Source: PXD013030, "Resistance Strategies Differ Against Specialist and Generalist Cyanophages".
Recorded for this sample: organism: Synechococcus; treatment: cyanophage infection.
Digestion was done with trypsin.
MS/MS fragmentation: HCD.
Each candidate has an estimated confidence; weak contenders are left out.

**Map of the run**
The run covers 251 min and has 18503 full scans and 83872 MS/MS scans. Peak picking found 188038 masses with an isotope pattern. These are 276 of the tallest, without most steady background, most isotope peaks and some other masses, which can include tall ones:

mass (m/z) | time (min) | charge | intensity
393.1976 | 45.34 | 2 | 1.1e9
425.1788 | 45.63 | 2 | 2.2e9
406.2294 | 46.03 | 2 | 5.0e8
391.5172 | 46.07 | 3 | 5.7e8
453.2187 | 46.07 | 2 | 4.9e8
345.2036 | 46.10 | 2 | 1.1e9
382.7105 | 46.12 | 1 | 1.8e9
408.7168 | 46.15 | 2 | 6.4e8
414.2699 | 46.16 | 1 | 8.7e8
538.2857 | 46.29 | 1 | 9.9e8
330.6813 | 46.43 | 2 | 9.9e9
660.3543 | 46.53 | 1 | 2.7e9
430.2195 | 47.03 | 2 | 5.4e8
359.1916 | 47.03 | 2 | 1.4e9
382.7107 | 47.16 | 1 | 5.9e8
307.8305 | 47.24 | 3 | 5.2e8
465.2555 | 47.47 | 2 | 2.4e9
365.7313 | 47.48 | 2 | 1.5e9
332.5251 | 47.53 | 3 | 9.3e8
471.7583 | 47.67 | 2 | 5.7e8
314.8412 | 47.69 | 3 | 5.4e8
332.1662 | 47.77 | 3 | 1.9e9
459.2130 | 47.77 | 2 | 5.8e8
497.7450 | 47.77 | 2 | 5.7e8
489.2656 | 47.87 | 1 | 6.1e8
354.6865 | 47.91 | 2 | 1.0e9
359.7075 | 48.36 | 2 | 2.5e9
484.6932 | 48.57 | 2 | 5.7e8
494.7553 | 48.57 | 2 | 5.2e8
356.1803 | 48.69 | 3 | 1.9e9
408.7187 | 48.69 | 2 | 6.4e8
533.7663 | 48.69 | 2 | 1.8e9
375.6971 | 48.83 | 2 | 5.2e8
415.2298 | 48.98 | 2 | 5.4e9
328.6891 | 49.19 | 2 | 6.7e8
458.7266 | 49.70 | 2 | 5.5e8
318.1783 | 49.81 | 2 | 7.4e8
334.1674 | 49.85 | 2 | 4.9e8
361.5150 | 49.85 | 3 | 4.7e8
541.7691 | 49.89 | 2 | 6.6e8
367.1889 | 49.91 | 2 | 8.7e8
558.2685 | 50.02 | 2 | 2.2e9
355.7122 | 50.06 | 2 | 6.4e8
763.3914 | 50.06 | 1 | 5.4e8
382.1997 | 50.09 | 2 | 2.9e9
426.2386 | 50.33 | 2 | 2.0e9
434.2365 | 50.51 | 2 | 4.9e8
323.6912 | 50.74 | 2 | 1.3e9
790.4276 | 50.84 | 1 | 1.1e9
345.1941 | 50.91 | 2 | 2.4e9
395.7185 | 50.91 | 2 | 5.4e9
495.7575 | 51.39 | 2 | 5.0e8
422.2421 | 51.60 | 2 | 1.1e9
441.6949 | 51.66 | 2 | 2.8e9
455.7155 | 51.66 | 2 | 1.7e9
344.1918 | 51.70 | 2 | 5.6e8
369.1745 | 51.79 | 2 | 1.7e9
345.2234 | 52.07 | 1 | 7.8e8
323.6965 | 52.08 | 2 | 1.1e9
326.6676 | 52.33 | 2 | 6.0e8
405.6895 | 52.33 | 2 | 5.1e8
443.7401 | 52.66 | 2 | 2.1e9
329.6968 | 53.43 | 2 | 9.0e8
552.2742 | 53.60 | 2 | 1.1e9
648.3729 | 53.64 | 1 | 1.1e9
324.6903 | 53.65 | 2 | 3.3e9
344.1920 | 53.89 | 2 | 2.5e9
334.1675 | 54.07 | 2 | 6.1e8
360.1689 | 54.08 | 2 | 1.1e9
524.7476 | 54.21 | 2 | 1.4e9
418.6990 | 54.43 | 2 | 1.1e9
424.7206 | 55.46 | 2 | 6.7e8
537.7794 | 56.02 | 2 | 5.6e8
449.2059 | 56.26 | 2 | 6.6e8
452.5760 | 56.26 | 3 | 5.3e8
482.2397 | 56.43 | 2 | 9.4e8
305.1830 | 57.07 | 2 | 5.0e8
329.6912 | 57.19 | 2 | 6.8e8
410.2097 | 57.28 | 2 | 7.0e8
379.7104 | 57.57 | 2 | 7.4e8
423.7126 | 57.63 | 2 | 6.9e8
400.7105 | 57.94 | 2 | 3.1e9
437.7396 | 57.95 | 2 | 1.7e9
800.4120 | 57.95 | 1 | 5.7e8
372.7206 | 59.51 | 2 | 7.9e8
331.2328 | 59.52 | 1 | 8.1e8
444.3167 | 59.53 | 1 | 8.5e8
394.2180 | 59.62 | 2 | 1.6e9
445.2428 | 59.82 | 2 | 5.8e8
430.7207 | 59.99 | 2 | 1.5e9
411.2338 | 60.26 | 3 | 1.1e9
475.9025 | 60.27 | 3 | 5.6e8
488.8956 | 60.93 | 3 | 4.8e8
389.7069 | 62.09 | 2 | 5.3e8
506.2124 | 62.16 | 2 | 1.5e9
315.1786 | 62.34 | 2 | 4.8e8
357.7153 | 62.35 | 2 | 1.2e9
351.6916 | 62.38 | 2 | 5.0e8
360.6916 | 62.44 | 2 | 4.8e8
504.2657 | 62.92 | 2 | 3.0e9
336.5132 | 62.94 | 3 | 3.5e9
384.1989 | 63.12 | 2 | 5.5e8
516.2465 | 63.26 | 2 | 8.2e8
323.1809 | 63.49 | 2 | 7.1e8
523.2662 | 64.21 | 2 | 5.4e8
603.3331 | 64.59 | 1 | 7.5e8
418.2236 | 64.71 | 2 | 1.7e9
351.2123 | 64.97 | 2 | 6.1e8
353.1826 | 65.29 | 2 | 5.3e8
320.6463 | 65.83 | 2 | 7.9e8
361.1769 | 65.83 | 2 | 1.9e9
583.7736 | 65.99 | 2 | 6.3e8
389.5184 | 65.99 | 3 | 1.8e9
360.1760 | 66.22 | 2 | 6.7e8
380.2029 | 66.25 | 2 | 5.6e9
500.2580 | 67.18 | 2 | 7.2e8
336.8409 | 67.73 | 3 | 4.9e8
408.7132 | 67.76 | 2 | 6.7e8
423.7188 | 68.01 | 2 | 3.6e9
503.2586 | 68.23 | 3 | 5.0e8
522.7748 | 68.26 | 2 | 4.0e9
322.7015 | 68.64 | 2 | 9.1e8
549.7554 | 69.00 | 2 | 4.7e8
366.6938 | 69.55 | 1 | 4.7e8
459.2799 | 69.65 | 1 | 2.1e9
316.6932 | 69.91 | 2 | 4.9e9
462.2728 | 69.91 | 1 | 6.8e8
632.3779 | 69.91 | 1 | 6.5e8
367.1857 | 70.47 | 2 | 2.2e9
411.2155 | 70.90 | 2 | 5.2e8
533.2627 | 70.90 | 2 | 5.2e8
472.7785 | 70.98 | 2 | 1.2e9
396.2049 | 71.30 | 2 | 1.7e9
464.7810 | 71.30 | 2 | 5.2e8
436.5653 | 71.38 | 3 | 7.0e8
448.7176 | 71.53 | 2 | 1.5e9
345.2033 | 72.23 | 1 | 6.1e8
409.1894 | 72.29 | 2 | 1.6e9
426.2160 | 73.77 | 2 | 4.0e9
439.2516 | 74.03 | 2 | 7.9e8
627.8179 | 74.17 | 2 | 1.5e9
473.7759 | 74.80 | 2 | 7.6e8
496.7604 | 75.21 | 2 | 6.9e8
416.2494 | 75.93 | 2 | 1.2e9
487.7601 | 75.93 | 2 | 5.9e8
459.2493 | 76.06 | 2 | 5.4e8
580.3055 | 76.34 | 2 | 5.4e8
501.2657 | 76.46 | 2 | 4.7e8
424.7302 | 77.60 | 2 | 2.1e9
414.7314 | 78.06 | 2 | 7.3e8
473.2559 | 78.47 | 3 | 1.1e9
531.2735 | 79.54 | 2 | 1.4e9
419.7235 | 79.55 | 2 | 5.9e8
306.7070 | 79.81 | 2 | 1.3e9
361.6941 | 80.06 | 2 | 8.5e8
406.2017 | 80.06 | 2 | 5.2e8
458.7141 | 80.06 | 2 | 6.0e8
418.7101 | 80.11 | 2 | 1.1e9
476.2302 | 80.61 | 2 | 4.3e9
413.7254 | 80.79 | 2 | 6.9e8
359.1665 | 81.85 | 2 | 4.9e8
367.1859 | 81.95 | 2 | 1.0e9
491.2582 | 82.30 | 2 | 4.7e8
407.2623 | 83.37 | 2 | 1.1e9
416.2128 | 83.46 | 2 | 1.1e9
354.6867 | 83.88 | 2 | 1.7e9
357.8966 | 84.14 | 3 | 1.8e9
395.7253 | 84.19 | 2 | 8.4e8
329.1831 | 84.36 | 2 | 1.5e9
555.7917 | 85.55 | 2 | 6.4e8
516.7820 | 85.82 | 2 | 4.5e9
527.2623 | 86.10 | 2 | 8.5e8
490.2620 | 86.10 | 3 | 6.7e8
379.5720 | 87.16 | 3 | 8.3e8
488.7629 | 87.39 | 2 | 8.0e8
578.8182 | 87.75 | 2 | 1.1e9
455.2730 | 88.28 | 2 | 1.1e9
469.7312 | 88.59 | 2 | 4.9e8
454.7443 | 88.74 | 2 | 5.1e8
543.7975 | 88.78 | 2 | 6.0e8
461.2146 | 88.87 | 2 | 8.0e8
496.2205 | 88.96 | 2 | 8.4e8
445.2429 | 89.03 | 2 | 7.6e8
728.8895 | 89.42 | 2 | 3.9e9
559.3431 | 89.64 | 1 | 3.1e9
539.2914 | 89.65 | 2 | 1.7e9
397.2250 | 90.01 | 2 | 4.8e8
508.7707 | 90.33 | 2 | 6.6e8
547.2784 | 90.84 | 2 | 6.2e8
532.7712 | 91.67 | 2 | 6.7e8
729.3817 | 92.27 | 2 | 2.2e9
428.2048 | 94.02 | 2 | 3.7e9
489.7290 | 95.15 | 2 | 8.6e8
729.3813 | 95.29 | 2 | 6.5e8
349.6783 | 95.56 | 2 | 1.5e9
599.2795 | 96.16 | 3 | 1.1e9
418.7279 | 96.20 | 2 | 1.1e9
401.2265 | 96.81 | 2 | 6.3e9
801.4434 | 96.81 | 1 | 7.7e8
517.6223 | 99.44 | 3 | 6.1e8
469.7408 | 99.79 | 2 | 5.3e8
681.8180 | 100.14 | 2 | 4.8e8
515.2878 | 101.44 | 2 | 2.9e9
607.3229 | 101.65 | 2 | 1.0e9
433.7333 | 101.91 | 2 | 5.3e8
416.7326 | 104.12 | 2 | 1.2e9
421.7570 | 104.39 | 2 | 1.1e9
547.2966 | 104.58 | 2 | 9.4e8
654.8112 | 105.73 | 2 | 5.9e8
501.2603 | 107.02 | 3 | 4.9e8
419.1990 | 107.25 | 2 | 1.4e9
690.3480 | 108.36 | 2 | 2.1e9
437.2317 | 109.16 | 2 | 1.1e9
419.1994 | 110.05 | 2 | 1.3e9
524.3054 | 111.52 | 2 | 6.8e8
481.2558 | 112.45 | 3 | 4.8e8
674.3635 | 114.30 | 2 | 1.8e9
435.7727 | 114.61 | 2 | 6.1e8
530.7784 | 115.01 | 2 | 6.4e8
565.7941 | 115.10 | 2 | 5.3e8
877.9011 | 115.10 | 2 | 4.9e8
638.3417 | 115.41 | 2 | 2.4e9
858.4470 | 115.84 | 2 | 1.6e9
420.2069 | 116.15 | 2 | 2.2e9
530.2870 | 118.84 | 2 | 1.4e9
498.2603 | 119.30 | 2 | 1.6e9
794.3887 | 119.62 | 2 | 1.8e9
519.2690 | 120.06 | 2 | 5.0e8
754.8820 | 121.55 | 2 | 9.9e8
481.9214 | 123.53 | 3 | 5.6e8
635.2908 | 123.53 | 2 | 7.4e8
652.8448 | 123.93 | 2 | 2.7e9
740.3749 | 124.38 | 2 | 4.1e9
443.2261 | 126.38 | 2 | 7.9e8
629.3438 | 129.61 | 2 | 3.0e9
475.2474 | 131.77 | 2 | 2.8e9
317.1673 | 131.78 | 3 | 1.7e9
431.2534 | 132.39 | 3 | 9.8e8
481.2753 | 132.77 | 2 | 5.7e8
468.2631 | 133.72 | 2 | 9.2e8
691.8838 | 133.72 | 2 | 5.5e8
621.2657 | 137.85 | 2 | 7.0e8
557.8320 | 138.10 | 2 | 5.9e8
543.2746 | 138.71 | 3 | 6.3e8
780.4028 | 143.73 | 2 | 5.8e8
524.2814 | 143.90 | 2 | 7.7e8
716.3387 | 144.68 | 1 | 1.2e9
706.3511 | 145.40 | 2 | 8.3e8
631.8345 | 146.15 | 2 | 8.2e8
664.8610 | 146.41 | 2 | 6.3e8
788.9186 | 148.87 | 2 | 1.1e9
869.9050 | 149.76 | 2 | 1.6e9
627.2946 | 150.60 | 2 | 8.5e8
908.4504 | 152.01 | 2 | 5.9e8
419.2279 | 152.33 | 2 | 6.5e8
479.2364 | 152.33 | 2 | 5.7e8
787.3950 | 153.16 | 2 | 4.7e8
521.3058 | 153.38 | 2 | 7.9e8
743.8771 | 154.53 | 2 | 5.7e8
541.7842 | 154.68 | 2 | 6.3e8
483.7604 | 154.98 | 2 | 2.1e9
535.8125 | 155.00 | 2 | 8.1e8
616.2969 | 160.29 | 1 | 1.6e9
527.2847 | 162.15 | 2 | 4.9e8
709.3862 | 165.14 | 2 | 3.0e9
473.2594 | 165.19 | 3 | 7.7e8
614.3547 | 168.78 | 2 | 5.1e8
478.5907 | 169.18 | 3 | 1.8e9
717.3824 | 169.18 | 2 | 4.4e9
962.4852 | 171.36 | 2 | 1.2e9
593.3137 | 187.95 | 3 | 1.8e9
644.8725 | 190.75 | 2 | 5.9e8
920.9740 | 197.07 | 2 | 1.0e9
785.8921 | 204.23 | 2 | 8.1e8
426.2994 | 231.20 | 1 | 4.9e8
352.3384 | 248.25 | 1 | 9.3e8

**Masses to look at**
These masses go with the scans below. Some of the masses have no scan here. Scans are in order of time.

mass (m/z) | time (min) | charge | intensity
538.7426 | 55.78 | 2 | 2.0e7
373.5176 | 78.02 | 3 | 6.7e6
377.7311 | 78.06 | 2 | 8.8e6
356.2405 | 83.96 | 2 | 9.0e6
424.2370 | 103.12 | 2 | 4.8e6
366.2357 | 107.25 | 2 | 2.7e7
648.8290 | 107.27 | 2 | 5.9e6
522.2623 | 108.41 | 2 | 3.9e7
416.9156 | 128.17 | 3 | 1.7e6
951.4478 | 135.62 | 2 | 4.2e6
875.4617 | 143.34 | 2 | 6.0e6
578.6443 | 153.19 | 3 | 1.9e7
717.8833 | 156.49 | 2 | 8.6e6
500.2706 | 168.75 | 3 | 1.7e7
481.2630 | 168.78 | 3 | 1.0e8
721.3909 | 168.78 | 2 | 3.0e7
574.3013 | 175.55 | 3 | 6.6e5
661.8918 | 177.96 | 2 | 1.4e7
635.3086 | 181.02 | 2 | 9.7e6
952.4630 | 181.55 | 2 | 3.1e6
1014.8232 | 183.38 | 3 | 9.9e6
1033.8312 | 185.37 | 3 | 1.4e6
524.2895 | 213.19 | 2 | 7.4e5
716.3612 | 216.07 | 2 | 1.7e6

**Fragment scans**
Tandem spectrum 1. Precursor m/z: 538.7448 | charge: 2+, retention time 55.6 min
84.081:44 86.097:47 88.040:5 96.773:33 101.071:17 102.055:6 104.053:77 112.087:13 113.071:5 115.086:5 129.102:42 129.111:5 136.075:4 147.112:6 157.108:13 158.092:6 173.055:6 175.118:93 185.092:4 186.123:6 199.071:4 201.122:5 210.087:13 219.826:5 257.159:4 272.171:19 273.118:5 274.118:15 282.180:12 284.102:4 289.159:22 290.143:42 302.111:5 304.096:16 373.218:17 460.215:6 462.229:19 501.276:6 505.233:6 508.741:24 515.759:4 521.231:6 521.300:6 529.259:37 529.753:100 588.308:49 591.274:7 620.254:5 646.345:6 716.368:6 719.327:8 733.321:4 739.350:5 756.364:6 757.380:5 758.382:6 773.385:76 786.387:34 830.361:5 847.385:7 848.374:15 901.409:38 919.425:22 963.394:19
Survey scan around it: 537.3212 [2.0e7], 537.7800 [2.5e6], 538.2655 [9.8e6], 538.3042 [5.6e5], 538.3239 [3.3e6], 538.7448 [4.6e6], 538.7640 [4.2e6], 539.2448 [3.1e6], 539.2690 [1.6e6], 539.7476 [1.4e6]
Interpreted peaks:
  175.12 y1 +R
  272.17 y2 +P
  373.22 y3 +T
  501.28 y4 +Q
  588.31 y5 +S
  716.37 y6 +Q
  773.39 y7 +G
  173.06 b2 +DG
  304.10 b3 +M
  157.11 y1-H2O
  158.09 y1-NH3
  756.36 y7-NH3
  88.04 a1
  273.12 int. GQS
  101.07 immonium Q
  104.05 immonium M
  112.09 immonium R-NH3
Best match: DGMGQSQTPR
Chance of being right: 99%

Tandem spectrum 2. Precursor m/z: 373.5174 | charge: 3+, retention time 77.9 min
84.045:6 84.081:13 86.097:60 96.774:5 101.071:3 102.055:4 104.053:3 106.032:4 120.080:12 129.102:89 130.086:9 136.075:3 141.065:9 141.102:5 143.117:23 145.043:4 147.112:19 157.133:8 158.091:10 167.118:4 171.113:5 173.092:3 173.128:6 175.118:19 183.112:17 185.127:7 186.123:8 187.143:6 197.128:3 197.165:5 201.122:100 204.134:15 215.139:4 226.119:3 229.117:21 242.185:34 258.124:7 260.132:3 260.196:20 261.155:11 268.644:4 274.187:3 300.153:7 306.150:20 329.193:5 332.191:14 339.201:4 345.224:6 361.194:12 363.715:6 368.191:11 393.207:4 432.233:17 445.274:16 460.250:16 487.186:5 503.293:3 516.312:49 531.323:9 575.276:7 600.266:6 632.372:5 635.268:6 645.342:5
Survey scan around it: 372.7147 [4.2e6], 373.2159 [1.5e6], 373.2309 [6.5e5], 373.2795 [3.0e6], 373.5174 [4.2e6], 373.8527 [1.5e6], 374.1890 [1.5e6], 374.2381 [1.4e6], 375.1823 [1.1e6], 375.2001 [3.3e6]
Interpreted peaks: -
Best match: no peptide assigned

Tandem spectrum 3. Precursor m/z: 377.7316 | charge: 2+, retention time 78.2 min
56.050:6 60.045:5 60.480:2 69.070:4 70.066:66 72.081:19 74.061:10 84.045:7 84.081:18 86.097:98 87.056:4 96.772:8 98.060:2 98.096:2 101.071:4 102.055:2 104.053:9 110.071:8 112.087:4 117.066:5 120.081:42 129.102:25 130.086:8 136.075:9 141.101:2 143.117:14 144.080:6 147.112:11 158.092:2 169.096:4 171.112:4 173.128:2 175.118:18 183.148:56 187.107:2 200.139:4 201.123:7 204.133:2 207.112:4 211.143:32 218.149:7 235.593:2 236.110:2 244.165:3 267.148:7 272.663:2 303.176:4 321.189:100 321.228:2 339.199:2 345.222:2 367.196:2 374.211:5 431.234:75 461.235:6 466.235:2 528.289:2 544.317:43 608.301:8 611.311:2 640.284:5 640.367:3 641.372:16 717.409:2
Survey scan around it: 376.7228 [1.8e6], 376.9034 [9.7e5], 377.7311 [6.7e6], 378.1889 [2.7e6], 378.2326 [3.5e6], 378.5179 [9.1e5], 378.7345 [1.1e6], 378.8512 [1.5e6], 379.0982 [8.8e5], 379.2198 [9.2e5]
Interpreted peaks:
  175.12 y1 +R
  303.18 y3 +GA
  374.21 y4 +A
  431.23 y5 +G
  544.32 y6 +I
  272.66 y6++
  641.37 y7 +P
  321.19 y7++
  211.14 b2 +LP
  158.09 y1-NH3
  183.15 a2
  143.12 int. IG-CO
  171.11 int. IG
  339.20 int. PIGA
  70.07 immonium P
  86.10 immonium L/I
  112.09 immonium R-NH3
Best match: LPIGAGAR
Chance of being right: 99%

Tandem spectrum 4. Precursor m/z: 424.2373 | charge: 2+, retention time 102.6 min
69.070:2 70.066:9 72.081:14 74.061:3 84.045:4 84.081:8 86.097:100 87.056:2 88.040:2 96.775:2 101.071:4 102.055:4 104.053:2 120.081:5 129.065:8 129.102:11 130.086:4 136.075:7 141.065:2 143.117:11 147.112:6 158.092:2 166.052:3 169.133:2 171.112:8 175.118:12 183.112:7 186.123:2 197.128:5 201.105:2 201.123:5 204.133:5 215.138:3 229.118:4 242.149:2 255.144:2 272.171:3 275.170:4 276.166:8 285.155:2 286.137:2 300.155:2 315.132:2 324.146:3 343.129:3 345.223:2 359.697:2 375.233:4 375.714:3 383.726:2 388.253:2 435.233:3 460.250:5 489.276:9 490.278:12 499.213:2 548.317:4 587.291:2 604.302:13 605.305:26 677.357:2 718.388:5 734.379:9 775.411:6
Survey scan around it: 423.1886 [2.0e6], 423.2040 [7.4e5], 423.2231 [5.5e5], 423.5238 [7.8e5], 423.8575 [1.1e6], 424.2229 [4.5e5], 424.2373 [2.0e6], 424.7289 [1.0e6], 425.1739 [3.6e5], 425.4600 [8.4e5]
Interpreted peaks:
  175.12 y1 +R
  272.17 y2 +P
  435.23 y3 +Y
  548.32 y4 +L
  677.36 y5 +E
  734.38 y6 +G
  171.11 b2 +IG
  300.16 b3 +E
  158.09 y1-NH3
  255.14 y2-NH3
  143.12 a2
  70.07 immonium P
  84.05 immonium E-H2O
  86.10 immonium L/I
  102.06 immonium E
  136.08 immonium Y
Best match: IGELYPR
Chance of being right: 99%

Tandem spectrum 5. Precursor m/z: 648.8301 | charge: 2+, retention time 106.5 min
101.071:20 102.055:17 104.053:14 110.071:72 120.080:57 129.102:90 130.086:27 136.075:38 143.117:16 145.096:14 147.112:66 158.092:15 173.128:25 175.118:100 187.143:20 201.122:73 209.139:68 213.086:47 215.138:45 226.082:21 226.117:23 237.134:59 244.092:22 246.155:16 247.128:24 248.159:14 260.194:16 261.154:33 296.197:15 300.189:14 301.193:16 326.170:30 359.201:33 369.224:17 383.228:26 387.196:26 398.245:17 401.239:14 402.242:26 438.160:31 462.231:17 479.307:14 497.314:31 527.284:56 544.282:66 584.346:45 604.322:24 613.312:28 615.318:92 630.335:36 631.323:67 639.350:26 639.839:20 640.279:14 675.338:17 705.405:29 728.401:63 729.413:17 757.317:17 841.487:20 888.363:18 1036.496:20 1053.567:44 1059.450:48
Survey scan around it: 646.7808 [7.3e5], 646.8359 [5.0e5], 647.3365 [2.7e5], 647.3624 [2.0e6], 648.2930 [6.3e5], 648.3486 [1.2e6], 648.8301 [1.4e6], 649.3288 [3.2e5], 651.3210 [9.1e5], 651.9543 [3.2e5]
Interpreted peaks:
  175.12 y1 +R
  359.20 y3 +PS
  544.28 y5 +GQ
  615.32 y6 +A
  728.40 y7 +L
  841.49 y8 +L
  1053.57 y10 +PD
  527.28 y10++
  244.09 b2 +EN
  158.09 y1-NH3
  226.08 b2-H2O
  438.16 b4-H2O
  102.06 a1
  326.17 int. PDL
  101.07 immonium Q
Best match: ENPDLLAGQPSR
Chance of being right: 99%

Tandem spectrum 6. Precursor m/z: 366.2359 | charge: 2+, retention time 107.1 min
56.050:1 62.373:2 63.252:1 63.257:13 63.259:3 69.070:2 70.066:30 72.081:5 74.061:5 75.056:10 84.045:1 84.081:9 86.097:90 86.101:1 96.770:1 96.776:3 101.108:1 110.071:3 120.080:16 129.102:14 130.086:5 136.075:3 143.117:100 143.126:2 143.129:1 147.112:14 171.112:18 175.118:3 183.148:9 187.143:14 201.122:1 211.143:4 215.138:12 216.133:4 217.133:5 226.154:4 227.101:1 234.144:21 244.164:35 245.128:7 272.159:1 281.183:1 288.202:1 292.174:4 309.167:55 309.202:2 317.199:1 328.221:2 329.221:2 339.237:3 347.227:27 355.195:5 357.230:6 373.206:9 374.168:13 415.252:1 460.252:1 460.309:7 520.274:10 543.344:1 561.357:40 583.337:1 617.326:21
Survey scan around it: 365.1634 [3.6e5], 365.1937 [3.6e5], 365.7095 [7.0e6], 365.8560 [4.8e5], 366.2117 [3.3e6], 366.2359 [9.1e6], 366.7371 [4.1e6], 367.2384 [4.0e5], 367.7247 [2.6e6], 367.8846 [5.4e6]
Interpreted peaks:
  147.11 y1 +K
  234.14 y2 +S
  347.23 y3 +L
  460.31 y4 +I
  561.36 y5 +T
  281.18 y5++
  171.11 b2 +GI
  272.16 b3 +T
  129.10 y1-H2O
  130.09 y1-NH3
  216.13 y2-H2O
  543.34 y5-H2O
  143.12 a2
  244.16 a3
  357.23 precursor-H2O++
  187.14 int. IT-CO
  201.12 int. LS
  215.14 int. IT
  328.22 int. ITI
  415.25 int. TILS
  74.06 immonium T
  84.08 immonium K-NH3
  86.10 immonium L/I
  101.11 immonium K
Best match: GITILSK
Chance of being right: 98%

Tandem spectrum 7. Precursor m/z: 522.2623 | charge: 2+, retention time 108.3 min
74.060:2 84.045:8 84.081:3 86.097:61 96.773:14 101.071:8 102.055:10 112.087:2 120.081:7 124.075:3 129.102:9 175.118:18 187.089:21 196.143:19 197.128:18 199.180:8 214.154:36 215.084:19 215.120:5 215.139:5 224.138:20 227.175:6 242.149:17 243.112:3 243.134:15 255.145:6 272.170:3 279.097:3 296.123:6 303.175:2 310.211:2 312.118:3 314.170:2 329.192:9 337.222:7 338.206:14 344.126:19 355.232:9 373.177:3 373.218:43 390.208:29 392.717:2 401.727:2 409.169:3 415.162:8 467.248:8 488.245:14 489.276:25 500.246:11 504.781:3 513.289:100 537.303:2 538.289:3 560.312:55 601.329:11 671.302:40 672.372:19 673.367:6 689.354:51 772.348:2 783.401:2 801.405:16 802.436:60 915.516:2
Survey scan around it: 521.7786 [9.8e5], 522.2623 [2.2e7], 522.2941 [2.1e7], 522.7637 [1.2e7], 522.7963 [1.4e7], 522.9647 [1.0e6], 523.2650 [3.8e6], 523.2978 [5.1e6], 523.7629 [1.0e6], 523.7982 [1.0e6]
Interpreted peaks: -
Best match: not identified

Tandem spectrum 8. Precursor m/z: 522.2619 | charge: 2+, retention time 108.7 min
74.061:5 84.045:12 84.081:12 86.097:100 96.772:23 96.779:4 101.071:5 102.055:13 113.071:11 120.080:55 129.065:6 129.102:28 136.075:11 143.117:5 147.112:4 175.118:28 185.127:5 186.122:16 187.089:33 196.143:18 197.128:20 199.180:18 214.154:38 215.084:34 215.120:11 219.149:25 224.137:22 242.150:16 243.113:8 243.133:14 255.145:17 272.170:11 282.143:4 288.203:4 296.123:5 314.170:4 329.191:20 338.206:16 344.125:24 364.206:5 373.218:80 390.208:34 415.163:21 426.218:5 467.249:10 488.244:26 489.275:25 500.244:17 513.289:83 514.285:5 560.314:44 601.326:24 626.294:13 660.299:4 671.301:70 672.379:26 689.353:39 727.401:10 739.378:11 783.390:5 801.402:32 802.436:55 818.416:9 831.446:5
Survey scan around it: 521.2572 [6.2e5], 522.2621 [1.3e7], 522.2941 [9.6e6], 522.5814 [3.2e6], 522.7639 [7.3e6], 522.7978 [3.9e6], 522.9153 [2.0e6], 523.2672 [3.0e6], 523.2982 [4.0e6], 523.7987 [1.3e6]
Interpreted peaks: -
Best match: unidentified

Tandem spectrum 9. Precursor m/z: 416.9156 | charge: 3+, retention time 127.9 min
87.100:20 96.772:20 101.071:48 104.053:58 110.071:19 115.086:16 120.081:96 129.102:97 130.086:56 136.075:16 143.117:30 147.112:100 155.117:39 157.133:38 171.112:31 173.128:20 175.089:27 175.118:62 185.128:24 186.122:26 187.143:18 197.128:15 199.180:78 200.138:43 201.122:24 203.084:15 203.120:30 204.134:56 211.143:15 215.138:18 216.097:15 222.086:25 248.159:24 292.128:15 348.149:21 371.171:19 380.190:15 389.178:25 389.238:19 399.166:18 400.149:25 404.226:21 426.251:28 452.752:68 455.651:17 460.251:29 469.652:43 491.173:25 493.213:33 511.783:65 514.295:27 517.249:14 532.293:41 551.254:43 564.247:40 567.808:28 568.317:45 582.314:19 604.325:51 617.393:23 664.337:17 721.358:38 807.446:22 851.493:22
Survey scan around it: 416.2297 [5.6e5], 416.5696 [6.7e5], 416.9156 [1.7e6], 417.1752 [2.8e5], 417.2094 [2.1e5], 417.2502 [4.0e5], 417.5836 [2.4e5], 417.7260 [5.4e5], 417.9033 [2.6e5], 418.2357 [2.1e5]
Interpreted peaks:
  147.11 y1 +K
  248.16 y2 +T
  617.39 y5 +K[Carbamidomethyl]AL
  851.49 y7 +SF
  426.25 y7++
  511.78 y9++ +GN
  568.32 y10++ +L
  129.10 y1-H2O
  130.09 y1-NH3
  199.18 a2
  404.23 int. FK[Carbamidomethyl]A
  120.08 immonium F
Best match: LLGNSFK[Carbamidomethyl]ALTK
Chance of being right: 70%
Alternative assignments: something unlisted (prob. 30%)

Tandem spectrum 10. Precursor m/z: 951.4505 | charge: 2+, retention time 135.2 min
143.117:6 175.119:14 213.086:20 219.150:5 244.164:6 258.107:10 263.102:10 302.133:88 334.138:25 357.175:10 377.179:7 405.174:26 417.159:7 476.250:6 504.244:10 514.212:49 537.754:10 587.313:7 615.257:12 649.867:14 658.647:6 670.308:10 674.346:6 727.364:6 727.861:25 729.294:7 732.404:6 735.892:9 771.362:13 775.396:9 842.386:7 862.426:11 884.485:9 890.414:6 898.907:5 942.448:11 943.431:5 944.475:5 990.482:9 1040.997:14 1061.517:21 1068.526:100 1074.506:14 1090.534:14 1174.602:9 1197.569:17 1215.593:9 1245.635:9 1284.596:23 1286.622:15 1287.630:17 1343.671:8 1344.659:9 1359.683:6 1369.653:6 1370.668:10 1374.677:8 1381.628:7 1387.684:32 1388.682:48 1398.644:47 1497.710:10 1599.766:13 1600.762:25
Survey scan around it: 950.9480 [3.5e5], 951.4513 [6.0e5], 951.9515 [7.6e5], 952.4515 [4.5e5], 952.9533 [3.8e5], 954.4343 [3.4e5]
Interpreted peaks:
  175.12 y1 +R
  670.31 y6
  771.36 y7 +T
  1068.53 y10 +PSL
  1197.57 y11 +E
  1284.60 y12 +S
  1398.64 y13 +N
  1497.71 y14 +V
  263.10 b2 +FD
  334.14 b3 +A
  405.17 b4 +A
  504.24 b5 +V
  1381.63 y13-NH3
  377.18 a4
  476.25 a5
  258.11 int. DAA
  357.18 int. DAAV
Best match: FDAAVNSEPSLTGTSSYR
Chance of being right: 99%

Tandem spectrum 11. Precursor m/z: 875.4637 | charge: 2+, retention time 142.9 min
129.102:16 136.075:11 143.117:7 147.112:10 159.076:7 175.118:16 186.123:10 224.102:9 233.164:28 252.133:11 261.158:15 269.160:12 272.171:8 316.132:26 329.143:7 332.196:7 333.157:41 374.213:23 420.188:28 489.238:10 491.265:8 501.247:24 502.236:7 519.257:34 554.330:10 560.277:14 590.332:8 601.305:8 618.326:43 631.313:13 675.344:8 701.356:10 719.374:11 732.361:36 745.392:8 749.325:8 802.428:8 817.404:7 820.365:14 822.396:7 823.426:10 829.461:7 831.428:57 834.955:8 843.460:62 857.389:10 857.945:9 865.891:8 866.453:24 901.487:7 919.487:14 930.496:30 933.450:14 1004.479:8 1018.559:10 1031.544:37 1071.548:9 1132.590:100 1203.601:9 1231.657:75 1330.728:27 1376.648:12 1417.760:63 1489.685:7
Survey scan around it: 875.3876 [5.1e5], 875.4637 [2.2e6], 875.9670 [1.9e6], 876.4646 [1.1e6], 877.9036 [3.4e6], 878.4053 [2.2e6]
Interpreted peaks:
  175.12 y1 +R
  374.21 y4 +AAG
  489.24 y5 +D
  560.28 y6 +A
  631.31 y7 +A
  732.36 y8 +T
  831.43 y9 +V
  930.50 y10 +V
  1031.54 y11 +T
  1132.59 y12 +T
  1231.66 y13 +V
  1330.73 y14 +V
  1417.76 y15 +S
  333.16 b2 +M[Oxidation]K[Carbamidomethyl]
  420.19 b3 +S
  519.26 b4 +V
  618.33 b5 +V
  719.37 b6 +T
  919.49 b8 +TV
  1018.56 b9 +V
  269.16 b2-CH4SO
  316.13 b2-NH3
  501.25 b4-H2O
  502.24 b4-NH3
  554.33 b5-CH4SO
  701.36 b6-H2O
  491.27 a4
  590.33 a5
  843.46 precursor-CH4SO++
  866.45 precursor-H2O++
  329.14 int. AADA
Best match: M[Oxidation]K[Carbamidomethyl]SVVTTVVTAADAAGR
Chance of being right: 45%
Alternative assignments: [Carbamidomethyl]-M[Oxidation]KSVVTTVVTAADAAGR (prob. 30%); something unlisted (prob. 25%)
These differ only in where the modification sits.

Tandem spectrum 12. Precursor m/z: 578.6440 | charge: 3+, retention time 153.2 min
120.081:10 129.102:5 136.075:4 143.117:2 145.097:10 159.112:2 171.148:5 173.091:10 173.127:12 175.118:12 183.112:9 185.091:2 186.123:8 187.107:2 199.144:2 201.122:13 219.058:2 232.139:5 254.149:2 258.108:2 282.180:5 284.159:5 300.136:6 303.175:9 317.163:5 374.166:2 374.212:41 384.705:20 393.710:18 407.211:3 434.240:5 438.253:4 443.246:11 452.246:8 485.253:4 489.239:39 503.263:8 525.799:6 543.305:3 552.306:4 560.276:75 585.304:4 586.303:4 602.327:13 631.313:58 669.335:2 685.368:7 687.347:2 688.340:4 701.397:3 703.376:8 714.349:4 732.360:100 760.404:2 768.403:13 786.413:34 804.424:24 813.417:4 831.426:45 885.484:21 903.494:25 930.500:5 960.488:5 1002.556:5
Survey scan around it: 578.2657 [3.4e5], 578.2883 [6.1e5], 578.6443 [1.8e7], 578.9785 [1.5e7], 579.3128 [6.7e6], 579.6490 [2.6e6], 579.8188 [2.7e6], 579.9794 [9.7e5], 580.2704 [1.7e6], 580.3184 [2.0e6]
Interpreted peaks:
  175.12 y1 +R
  232.14 y2 +G
  303.18 y3 +A
  374.21 y4 +A
  489.24 y5 +D
  560.28 y6 +A
  631.31 y7 +A
  732.36 y8 +T
  831.43 y9 +V
  930.50 y10 +V
  317.16 b2 +MK[Carbamidomethyl]
  503.26 b4 +SV
  602.33 b5 +V
  703.38 b6 +T
  804.42 b7 +T
  903.49 b8 +V
  452.25 b8++
  1002.56 b9 +V
  552.31 b10++ +T
  714.35 y8-H2O
  813.42 y9-H2O
  407.21 y9-H2O++
  300.14 b2-NH3
  485.25 b4-H2O
  585.30 b5-NH3
  685.37 b6-H2O
  786.41 b7-H2O
  393.71 b7-H2O++
  885.48 b8-H2O
  443.25 b8-H2O++
  543.31 b10-H2O++
  145.10 int. TA-CO
  159.11 int. SV-CO
  171.15 int. VV-CO
  173.09 int. TA
  173.13 int. VT-CO
  183.11 int. VT-H2O
  187.11 int. SV
  199.14 int. VV
  201.12 int. VT
  258.11 int. AAD
Best match: MK[Carbamidomethyl]SVVTTVVTAADAAGR
Chance of being right: 55%
Alternative assignments: [Carbamidomethyl]-MKSVVTTVVTAADAAGR (prob. 10%); M[Carbamidomethyl]KSVVTTVVTAADAAGR (prob. 10%); something unlisted (prob. 25%)
These differ only in where the modification sits.

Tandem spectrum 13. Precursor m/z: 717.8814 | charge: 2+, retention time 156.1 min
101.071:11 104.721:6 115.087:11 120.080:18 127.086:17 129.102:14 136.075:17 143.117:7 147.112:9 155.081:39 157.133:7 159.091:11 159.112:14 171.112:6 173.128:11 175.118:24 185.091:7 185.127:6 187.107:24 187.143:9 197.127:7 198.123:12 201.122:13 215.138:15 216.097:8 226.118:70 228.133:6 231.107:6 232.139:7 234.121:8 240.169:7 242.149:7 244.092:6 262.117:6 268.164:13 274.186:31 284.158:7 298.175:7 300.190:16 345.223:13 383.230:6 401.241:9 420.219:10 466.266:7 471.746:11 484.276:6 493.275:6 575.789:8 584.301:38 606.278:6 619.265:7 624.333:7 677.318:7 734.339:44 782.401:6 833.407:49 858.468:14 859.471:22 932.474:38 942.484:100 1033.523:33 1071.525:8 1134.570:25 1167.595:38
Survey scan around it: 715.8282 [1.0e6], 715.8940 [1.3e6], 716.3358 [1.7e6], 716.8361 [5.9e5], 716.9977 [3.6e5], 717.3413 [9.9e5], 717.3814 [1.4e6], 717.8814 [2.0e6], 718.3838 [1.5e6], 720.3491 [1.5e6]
Interpreted peaks:
  175.12 y1 +R
  274.19 y2 +V
  619.27 y5 +DDD
  942.48 y8 +PLI
  471.75 y8++
  1167.60 y10 +PQ
  584.30 y10++
  155.08 b2 +GP
  268.16 b3 +L
  493.28 b5 +PQ
  575.79 y10-NH3++
  127.09 a2
  240.17 a3
  101.07 immonium Q
Best match: GPLPQPLIDDDVR
Chance of being right: 90%
Probably mixed in: SVITTVVGAADSASR [z=2] - b2 187.11, b3 300.19, b4 401.24, y4 420.22, y6 606.28, y7 677.32, y8 734.34, y9 833.41, y10 932.47, y11 1033.52, y12 1134.57

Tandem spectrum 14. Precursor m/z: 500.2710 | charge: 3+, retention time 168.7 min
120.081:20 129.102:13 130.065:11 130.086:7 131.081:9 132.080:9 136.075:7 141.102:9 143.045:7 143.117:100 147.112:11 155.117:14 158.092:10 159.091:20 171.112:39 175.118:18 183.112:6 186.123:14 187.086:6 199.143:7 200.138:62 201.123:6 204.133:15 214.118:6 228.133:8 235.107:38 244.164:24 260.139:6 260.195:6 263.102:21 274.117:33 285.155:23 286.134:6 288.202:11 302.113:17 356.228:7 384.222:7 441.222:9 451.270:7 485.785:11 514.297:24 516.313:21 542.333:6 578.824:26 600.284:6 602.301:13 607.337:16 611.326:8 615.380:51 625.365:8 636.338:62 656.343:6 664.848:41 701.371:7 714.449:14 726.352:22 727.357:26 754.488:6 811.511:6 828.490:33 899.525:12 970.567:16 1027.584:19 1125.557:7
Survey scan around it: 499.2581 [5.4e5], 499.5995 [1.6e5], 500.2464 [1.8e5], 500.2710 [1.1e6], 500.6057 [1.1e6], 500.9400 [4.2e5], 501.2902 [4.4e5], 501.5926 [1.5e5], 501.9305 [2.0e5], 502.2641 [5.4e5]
Interpreted peaks:
  147.11 y1 +K
  260.20 y2 +L
  754.49 y6
  1027.58 y8 +SE[Carbamidomethyl]
  514.30 y8++
  607.34 y9++ +W
  664.85 y10++ +D
  171.11 b2 +GL
  129.10 y1-H2O
  130.09 y1-NH3
  143.12 a2
  159.09 immonium W
Best match: GLDWSE[Carbamidomethyl]LRPQLK
Chance of being right: 40%
Alternative assignments: [Carbamidomethyl]-GLDWSELRPQLK (prob. 5%); something unlisted (prob. 55%)
These differ only in where the modification sits.

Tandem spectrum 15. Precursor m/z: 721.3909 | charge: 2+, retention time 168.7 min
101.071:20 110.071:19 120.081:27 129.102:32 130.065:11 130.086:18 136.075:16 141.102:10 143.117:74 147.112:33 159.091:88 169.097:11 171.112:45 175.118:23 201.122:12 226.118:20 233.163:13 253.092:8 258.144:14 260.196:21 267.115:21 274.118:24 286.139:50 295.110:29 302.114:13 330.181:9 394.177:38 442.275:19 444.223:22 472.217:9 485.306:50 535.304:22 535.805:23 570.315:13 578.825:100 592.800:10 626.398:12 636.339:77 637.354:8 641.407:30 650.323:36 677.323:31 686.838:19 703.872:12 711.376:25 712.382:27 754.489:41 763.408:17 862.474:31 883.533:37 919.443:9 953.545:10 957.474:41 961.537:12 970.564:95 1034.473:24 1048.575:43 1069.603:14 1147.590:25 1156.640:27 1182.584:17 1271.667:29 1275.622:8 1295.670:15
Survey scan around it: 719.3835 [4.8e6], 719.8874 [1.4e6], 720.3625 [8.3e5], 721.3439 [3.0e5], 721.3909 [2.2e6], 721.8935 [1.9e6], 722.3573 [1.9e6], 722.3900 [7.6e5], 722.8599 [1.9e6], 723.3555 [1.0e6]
Interpreted peaks:
  147.11 y1 +K
  260.20 y2 +L
  485.31 y4 +PQ
  641.41 y5 +R
  754.49 y6 +L
  883.53 y7 +E
  442.28 y7++
  970.56 y8 +S
  1156.64 y9 +W
  578.83 y9++
  1271.67 y10 +D
  636.34 y10++
  171.11 b2 +GL
  286.14 b3 +D
  472.22 b4 +W
  957.47 b8
  1182.58 b10 +PQ
  1295.67 b11 +L
  129.10 y1-H2O
  130.09 y1-NH3
  953.55 y8-NH3
  570.32 y9-NH3++
  143.12 a2
  258.14 a3
  444.22 a4
  712.38 precursor-H2O++
  226.12 int. PQ
  274.12 int. WS
  302.11 int. DW
  101.07 immonium Q
  159.09 immonium W
Best match: GLDWSELRPQLK
Chance of being right: 99%

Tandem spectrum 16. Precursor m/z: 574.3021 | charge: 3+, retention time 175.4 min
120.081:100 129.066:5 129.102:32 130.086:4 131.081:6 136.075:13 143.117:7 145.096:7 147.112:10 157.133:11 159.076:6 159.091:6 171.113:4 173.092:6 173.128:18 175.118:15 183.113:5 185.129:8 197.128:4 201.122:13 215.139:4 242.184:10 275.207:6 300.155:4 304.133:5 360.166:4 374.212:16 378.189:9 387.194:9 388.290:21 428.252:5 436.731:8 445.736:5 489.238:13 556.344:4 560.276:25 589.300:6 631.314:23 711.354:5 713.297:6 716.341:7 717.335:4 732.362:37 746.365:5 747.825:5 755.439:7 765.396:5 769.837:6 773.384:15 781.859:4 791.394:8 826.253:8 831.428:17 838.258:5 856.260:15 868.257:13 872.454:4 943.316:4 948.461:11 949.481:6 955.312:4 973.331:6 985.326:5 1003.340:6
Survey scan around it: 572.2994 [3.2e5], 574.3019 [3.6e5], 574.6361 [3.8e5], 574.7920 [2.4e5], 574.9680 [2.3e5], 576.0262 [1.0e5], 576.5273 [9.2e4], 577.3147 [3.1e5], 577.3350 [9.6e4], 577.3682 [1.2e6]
Interpreted peaks:
  175.12 y1 +R
  374.21 y4 +AAG
  489.24 y5 +D
  560.28 y6 +A
  631.31 y7 +A
  732.36 y8 +T
  831.43 y9 +V
  304.13 b2 +M[Oxidation]K[Formyl]
  589.30 b5 +SVV
  791.39 b7 +TT
  445.74 b8++ +V
  773.38 b7-H2O
  387.19 b7-H2O++
  872.45 b8-H2O
  436.73 b8-H2O++
Best match: M[Oxidation]K[Formyl]SVVTTVVTAADAAGR
Chance of being right: 60%
Alternative assignments: M[Oxidation]KS[Formyl]VVTTVVTAADAAGR (prob. 15%); [Formyl]-M[Oxidation]KSVVTTVVTAADAAGR (prob. 10%)
These differ only in where the modification sits.

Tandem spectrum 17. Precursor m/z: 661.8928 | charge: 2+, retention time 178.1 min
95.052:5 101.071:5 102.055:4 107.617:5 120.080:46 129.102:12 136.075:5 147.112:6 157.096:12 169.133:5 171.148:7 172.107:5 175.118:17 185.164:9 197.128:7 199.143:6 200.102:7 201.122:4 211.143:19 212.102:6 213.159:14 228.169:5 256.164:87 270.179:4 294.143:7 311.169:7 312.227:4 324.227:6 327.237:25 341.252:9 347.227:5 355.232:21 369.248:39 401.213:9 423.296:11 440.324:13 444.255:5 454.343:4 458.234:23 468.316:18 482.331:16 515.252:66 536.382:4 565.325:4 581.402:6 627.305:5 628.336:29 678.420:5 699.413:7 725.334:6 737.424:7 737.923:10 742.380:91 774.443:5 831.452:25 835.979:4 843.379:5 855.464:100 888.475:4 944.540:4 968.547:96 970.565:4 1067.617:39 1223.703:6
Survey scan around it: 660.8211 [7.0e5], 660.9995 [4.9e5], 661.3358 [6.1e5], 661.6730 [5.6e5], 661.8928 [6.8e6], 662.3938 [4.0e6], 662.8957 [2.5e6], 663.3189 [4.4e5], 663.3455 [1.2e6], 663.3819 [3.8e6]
Interpreted peaks:
  175.12 y1 +R
  401.21 y3 +PE
  458.23 y4 +G
  515.25 y5 +G
  628.34 y6 +L
  742.38 y7 +N
  855.46 y8 +L
  968.55 y9 +L
  1067.62 y10 +V
  1223.70 y12 +GV
  157.10 b2 +VG
  256.16 b3 +V
  355.23 b4 +V
  468.32 b5 +L
  581.40 b6 +L
  678.42 b7-NH3
  129.10 a2
  228.17 a3
  327.24 a4
  440.32 a5
  171.15 int. VV-CO
  185.16 int. VL-CO
  199.14 int. VV
  212.10 int. GGP
  213.16 int. VL
  312.23 int. VVL
  369.25 int. GVVL
  102.06 immonium E
Best match: VGVVLLNLGGPER
Chance of being right: 99%

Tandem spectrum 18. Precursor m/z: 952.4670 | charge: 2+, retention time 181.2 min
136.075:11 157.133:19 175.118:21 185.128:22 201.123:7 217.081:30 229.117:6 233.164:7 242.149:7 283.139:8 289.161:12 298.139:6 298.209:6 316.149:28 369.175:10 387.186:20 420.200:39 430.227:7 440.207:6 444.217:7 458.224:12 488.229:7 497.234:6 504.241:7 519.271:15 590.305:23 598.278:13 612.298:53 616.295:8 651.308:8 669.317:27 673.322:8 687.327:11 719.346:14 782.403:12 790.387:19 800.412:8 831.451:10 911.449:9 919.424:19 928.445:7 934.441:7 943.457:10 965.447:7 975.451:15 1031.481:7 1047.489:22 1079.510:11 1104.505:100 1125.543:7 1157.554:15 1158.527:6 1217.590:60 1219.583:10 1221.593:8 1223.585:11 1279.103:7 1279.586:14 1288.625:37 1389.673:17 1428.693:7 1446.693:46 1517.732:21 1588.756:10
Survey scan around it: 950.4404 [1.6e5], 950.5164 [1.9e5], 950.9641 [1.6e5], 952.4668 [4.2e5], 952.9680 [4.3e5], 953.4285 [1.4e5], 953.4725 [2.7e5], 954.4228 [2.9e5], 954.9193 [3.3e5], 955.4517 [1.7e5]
Interpreted peaks:
  175.12 y1 +R
  289.16 y2 +N
  420.20 y3 +M
  519.27 y4 +V
  590.31 y5 +A
  719.35 y6 +E
  790.39 y7 +A
  919.42 y8 +E
  1047.49 y9 +Q
  1104.51 y10 +G
  1217.59 y11 +L
  1288.63 y12 +A
  1389.67 y13 +T
  1446.69 y14 +G
  1517.73 y15 +A
  1588.76 y16 +A
  217.08 b2 +SE
  316.15 b3 +V
  387.19 b4 +A
  458.22 b5 +A
  616.30 b7 +GT
  687.33 b8 +A
  800.41 b9 +L
  1428.69 y14-H2O
  298.14 b3-H2O
  369.18 b4-H2O
  440.21 b5-H2O
  497.23 b6-H2O
  598.28 b7-H2O
  669.32 b8-H2O
  782.40 b9-H2O
  430.23 a5
  943.46 precursor-H2O++
  157.13 int. AL-CO
  185.13 int. AL
  201.12 int. EV-CO
  229.12 int. EV
  242.15 int. VAA
Best match: SEVAAGTALGQEAEAVMNR
Chance of being right: 90%

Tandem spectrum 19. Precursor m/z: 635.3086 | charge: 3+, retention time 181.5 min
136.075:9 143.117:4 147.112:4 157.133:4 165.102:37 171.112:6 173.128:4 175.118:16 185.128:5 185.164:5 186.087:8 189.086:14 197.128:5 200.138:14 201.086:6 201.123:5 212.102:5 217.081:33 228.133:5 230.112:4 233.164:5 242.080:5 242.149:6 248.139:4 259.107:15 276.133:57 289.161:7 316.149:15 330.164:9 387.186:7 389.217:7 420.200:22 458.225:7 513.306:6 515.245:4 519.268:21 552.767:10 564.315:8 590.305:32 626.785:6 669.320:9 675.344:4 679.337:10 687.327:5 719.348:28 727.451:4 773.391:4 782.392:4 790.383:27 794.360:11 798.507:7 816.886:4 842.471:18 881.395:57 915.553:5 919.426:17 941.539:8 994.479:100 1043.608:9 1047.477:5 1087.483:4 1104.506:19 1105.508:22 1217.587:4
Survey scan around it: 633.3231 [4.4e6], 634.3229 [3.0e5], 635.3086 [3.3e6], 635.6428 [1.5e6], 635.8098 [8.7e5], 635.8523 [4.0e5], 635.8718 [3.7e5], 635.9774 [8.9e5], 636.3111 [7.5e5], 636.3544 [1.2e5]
The same neutral mass as scan 18, at another charge and at about the same time. The peaks in common include that scan's y4, y5, y6, y7, y8, y9, y10 and y11.
Interpreted peaks:
  175.12 y1 +R
  289.16 y2 +N
  420.20 y3 +M
  519.27 y4 +V
  590.31 y5 +A
  719.35 y6 +E
  790.38 y7 +A
  919.43 y8 +E
  1047.48 y9 +Q
  1104.51 y10 +G
  1217.59 y11 +L
  217.08 b2 +SE
  316.15 b3 +V
  387.19 b4 +A
  458.23 b5 +A
  515.25 b6 +G
  687.33 b8 +TA
  1087.48 y10-NH3
  669.32 b8-H2O
  189.09 a2
  212.10 int. AGT-H2O
  230.11 int. AGT
  242.15 int. VAA
  1105.51 y10 M+1
Best match: SEVAAGTALGQEAEAVMNR
Chance of being right: 99%
Probably mixed in: FQLSDDELFR [z=2] - b2 276.13, b3 389.22, y4 564.32, y5 679.34, y6 794.36, y7 881.40, y8 994.48

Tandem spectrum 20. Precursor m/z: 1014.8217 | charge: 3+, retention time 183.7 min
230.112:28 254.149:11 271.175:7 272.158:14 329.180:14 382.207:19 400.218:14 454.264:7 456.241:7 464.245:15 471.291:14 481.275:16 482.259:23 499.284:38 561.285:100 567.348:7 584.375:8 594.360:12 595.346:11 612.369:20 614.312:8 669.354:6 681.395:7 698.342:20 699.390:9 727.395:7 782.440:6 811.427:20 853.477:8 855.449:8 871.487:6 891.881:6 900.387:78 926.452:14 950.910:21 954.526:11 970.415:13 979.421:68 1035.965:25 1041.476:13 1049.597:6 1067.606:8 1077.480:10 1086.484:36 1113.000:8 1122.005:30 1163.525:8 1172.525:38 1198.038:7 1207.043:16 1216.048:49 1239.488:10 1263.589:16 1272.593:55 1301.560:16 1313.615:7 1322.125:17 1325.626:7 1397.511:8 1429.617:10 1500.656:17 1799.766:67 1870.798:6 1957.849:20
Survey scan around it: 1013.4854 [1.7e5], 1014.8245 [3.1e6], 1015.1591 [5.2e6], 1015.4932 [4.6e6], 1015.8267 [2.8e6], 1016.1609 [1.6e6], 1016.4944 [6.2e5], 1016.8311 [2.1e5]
Interpreted peaks:
  561.29 y5
  698.34 y6 +H
  811.43 y7 +L
  926.45 y8 +D
  1041.48 y9 +D
  1172.53 y10 +M
  1301.56 y11 +E
  1429.62 y12 +Q
  1500.66 y13 +A
  1799.77 y16 +PSD
  900.39 y16++
  950.91 y17++ +T
  1957.85 y18 +G
  979.42 y18++
  1035.97 y19++ +L
  1086.48 y20++ +T
  1122.01 y21++ +A
  1216.05 y23++ +ST
  1272.59 y24++ +L
  1322.13 y25++ +V
  272.16 b3 +GLT
  400.22 b4 +Q
  499.28 b5 +V
  612.37 b6 +L
  871.49 b9 +STA
  891.88 y16-NH3++
  970.42 y18-H2O++
  1077.48 y20-H2O++
  1113.00 y21-H2O++
  1163.53 y22-H2O++
  1207.04 y23-H2O++
  1263.59 y24-H2O++
  1313.62 y25-NH3++
  254.15 b3-H2O
  382.21 b4-H2O
  481.28 b5-H2O
  482.26 b5-NH3
  594.36 b6-H2O
  595.35 b6-NH3
  681.40 b7-H2O
  782.44 b8-H2O
  853.48 b9-H2O
  954.53 b10-H2O
  1067.61 b11-H2O
  471.29 a5
  584.38 a6
  230.11 int. TQ
  329.18 int. TQV
Best match: GLTQVLSTATLGTPSDAQEMDDLHPSTEK
Chance of being right: 99%

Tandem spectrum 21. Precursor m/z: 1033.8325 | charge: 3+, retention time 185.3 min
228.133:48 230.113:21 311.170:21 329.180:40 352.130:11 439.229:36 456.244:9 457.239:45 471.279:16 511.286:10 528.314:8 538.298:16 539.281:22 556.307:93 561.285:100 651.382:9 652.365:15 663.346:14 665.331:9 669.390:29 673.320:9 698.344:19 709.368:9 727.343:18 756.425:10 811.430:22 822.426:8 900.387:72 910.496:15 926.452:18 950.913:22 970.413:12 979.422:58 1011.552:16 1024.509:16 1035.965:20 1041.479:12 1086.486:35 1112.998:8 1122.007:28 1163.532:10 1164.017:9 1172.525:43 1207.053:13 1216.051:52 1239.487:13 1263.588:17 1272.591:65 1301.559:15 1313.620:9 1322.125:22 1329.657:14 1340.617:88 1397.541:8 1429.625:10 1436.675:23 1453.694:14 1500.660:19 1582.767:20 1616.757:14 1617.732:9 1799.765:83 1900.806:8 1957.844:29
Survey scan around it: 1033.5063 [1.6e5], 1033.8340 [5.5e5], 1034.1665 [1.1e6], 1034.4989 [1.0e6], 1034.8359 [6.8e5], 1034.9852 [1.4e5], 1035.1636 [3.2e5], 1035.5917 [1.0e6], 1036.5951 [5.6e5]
Relative to scan 20, this peptide measures about 57.03 Da heavier. Recurring here: scan 20's y18, y18++, y19++, y20++, y21++, y23++, y24++ and y25++. Shifted by that mass: that scan's b4 to 457.24, b5 to 556.31, b6 to 669.39.
Interpreted peaks:
  561.29 y5
  698.34 y6 +H
  811.43 y7 +L
  926.45 y8 +D
  1041.48 y9 +D
  1172.53 y10 +M
  1301.56 y11 +E
  1429.63 y12 +Q
  1500.66 y13 +A
  1799.77 y16 +PSD
  900.39 y16++
  1900.81 y17 +T
  950.91 y17++
  1957.84 y18 +G
  979.42 y18++
  1035.97 y19++ +L
  1086.49 y20++ +T
  1122.01 y21++ +A
  1216.05 y23++ +ST
  1272.59 y24++ +L
  1322.13 y25++ +V
  1436.68 y27++ +TQ
  228.13 b2 +[Carbamidomethyl]-GL
  329.18 b3 +T
  457.24 b4 +Q
  556.31 b5 +V
  669.39 b6 +L
  756.43 b7 +S
  970.41 y18-H2O++
  1113.00 y21-H2O++
  1163.53 y22-H2O++
  1164.02 y22-NH3++
  1207.05 y23-H2O++
  1263.59 y24-H2O++
  1313.62 y25-NH3++
  311.17 b3-H2O
  439.23 b4-H2O
  538.30 b5-H2O
  539.28 b5-NH3
  651.38 b6-H2O
  652.37 b6-NH3
  910.50 b9-H2O
  1011.55 b10-H2O
  528.31 a5
  230.11 int. TQ
Best match: [Carbamidomethyl]-GLTQVLSTATLGTPSDAQEMDDLHPSTEK
Chance of being right: 50%
Alternative assignments: something unlisted (prob. 50%)

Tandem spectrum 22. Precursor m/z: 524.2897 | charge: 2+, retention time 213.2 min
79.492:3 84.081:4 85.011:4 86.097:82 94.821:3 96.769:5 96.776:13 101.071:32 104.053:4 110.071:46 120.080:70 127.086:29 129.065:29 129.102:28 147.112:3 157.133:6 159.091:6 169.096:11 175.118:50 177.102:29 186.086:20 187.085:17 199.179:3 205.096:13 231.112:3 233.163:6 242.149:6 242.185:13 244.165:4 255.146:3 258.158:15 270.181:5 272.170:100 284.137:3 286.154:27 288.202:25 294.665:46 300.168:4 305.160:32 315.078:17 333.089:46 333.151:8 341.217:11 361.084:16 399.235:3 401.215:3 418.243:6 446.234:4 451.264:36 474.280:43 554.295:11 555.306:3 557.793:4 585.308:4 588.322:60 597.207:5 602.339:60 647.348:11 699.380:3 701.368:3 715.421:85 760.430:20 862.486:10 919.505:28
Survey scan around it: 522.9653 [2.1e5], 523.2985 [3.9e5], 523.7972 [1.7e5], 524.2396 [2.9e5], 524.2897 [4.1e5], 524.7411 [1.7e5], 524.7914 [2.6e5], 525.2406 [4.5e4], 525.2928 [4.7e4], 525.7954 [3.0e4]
Interpreted peaks:
  175.12 y1 +R
  288.20 y2 +L
  474.28 y3 +W
  602.34 y4 +Q
  715.42 y5 +L
  862.49 y6 +F
  919.51 y7 +G
  129.07 b2 +GA
  186.09 b3 +G
  333.15 b4 +F
  446.23 b5 +L
  585.31 y4-NH3
  101.07 a2
  305.16 a4
  418.24 a5
  177.10 int. GF-CO
  205.10 int. GF
  242.15 int. LQ
  300.17 int. WL
  86.10 immonium L/I
  120.08 immonium F
  159.09 immonium W
Best match: GAGFLQWLR
Chance of being right: 99%

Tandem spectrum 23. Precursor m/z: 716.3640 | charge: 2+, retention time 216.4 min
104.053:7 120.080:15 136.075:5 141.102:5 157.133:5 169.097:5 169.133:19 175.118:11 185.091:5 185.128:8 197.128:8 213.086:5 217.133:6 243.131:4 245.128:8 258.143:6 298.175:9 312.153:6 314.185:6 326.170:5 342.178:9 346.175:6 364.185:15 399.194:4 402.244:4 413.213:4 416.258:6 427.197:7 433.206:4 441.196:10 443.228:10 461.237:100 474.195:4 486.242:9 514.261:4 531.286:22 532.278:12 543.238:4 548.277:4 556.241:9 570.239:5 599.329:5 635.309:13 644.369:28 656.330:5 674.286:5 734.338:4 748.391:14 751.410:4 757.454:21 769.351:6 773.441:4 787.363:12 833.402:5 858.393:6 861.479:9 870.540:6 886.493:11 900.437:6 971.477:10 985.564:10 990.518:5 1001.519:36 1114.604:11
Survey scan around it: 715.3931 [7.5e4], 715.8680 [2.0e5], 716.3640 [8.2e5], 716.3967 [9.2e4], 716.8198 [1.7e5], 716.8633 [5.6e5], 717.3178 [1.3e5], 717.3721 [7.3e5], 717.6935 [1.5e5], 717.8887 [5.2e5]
Interpreted peaks:
  364.19 y3 +PFT
  461.24 y4 +P
  532.28 y5 +A
  185.13 b2 +LA
  543.24 b6
  787.36 b8 +LM
  900.44 b9 +I
  971.48 b10 +A
  346.18 y3-H2O
  443.23 y4-H2O
  514.26 y5-H2O
  769.35 b8-H2O
  157.13 a2
  342.18 int. PPF
  413.21 int. APPF
  104.05 immonium M
  120.08 immonium F
Best match: LAEDGGLMIAPPFT
Chance of being right: 99%

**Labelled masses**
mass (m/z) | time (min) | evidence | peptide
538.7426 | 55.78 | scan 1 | DGMGQSQTPR
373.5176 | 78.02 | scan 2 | unknown
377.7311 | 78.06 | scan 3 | LPIGAGAR
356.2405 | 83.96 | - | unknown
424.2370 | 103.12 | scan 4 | IGELYPR
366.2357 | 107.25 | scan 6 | GITILSK
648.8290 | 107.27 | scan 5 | ENPDLLAGQPSR
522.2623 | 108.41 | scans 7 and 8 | unknown
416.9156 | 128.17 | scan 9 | LLGNSFK[Carbamidomethyl]ALTK (uncertain)
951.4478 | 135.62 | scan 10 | FDAAVNSEPSLTGTSSYR
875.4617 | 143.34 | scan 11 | M[Oxidation]K[Carbamidomethyl]SVVTTVVTAADAAGR (only a guess)
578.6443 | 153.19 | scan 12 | MK[Carbamidomethyl]SVVTTVVTAADAAGR (uncertain)
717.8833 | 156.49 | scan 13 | GPLPQPLIDDDVR
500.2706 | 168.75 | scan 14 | GLDWSE[Carbamidomethyl]LRPQLK (only a guess)
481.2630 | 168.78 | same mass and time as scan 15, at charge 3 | GLDWSELRPQLK
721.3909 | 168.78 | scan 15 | GLDWSELRPQLK
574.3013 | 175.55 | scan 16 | M[Oxidation]K[Formyl]SVVTTVVTAADAAGR (site uncertain)
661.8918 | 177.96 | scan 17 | VGVVLLNLGGPER
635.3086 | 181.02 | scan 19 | SEVAAGTALGQEAEAVMNR
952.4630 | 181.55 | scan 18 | SEVAAGTALGQEAEAVMNR
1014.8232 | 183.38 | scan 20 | GLTQVLSTATLGTPSDAQEMDDLHPSTEK
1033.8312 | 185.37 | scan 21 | [Carbamidomethyl]-GLTQVLSTATLGTPSDAQEMDDLHPSTEK (uncertain)
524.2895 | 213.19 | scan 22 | GAGFLQWLR
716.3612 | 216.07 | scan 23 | LAEDGGLMIAPPFT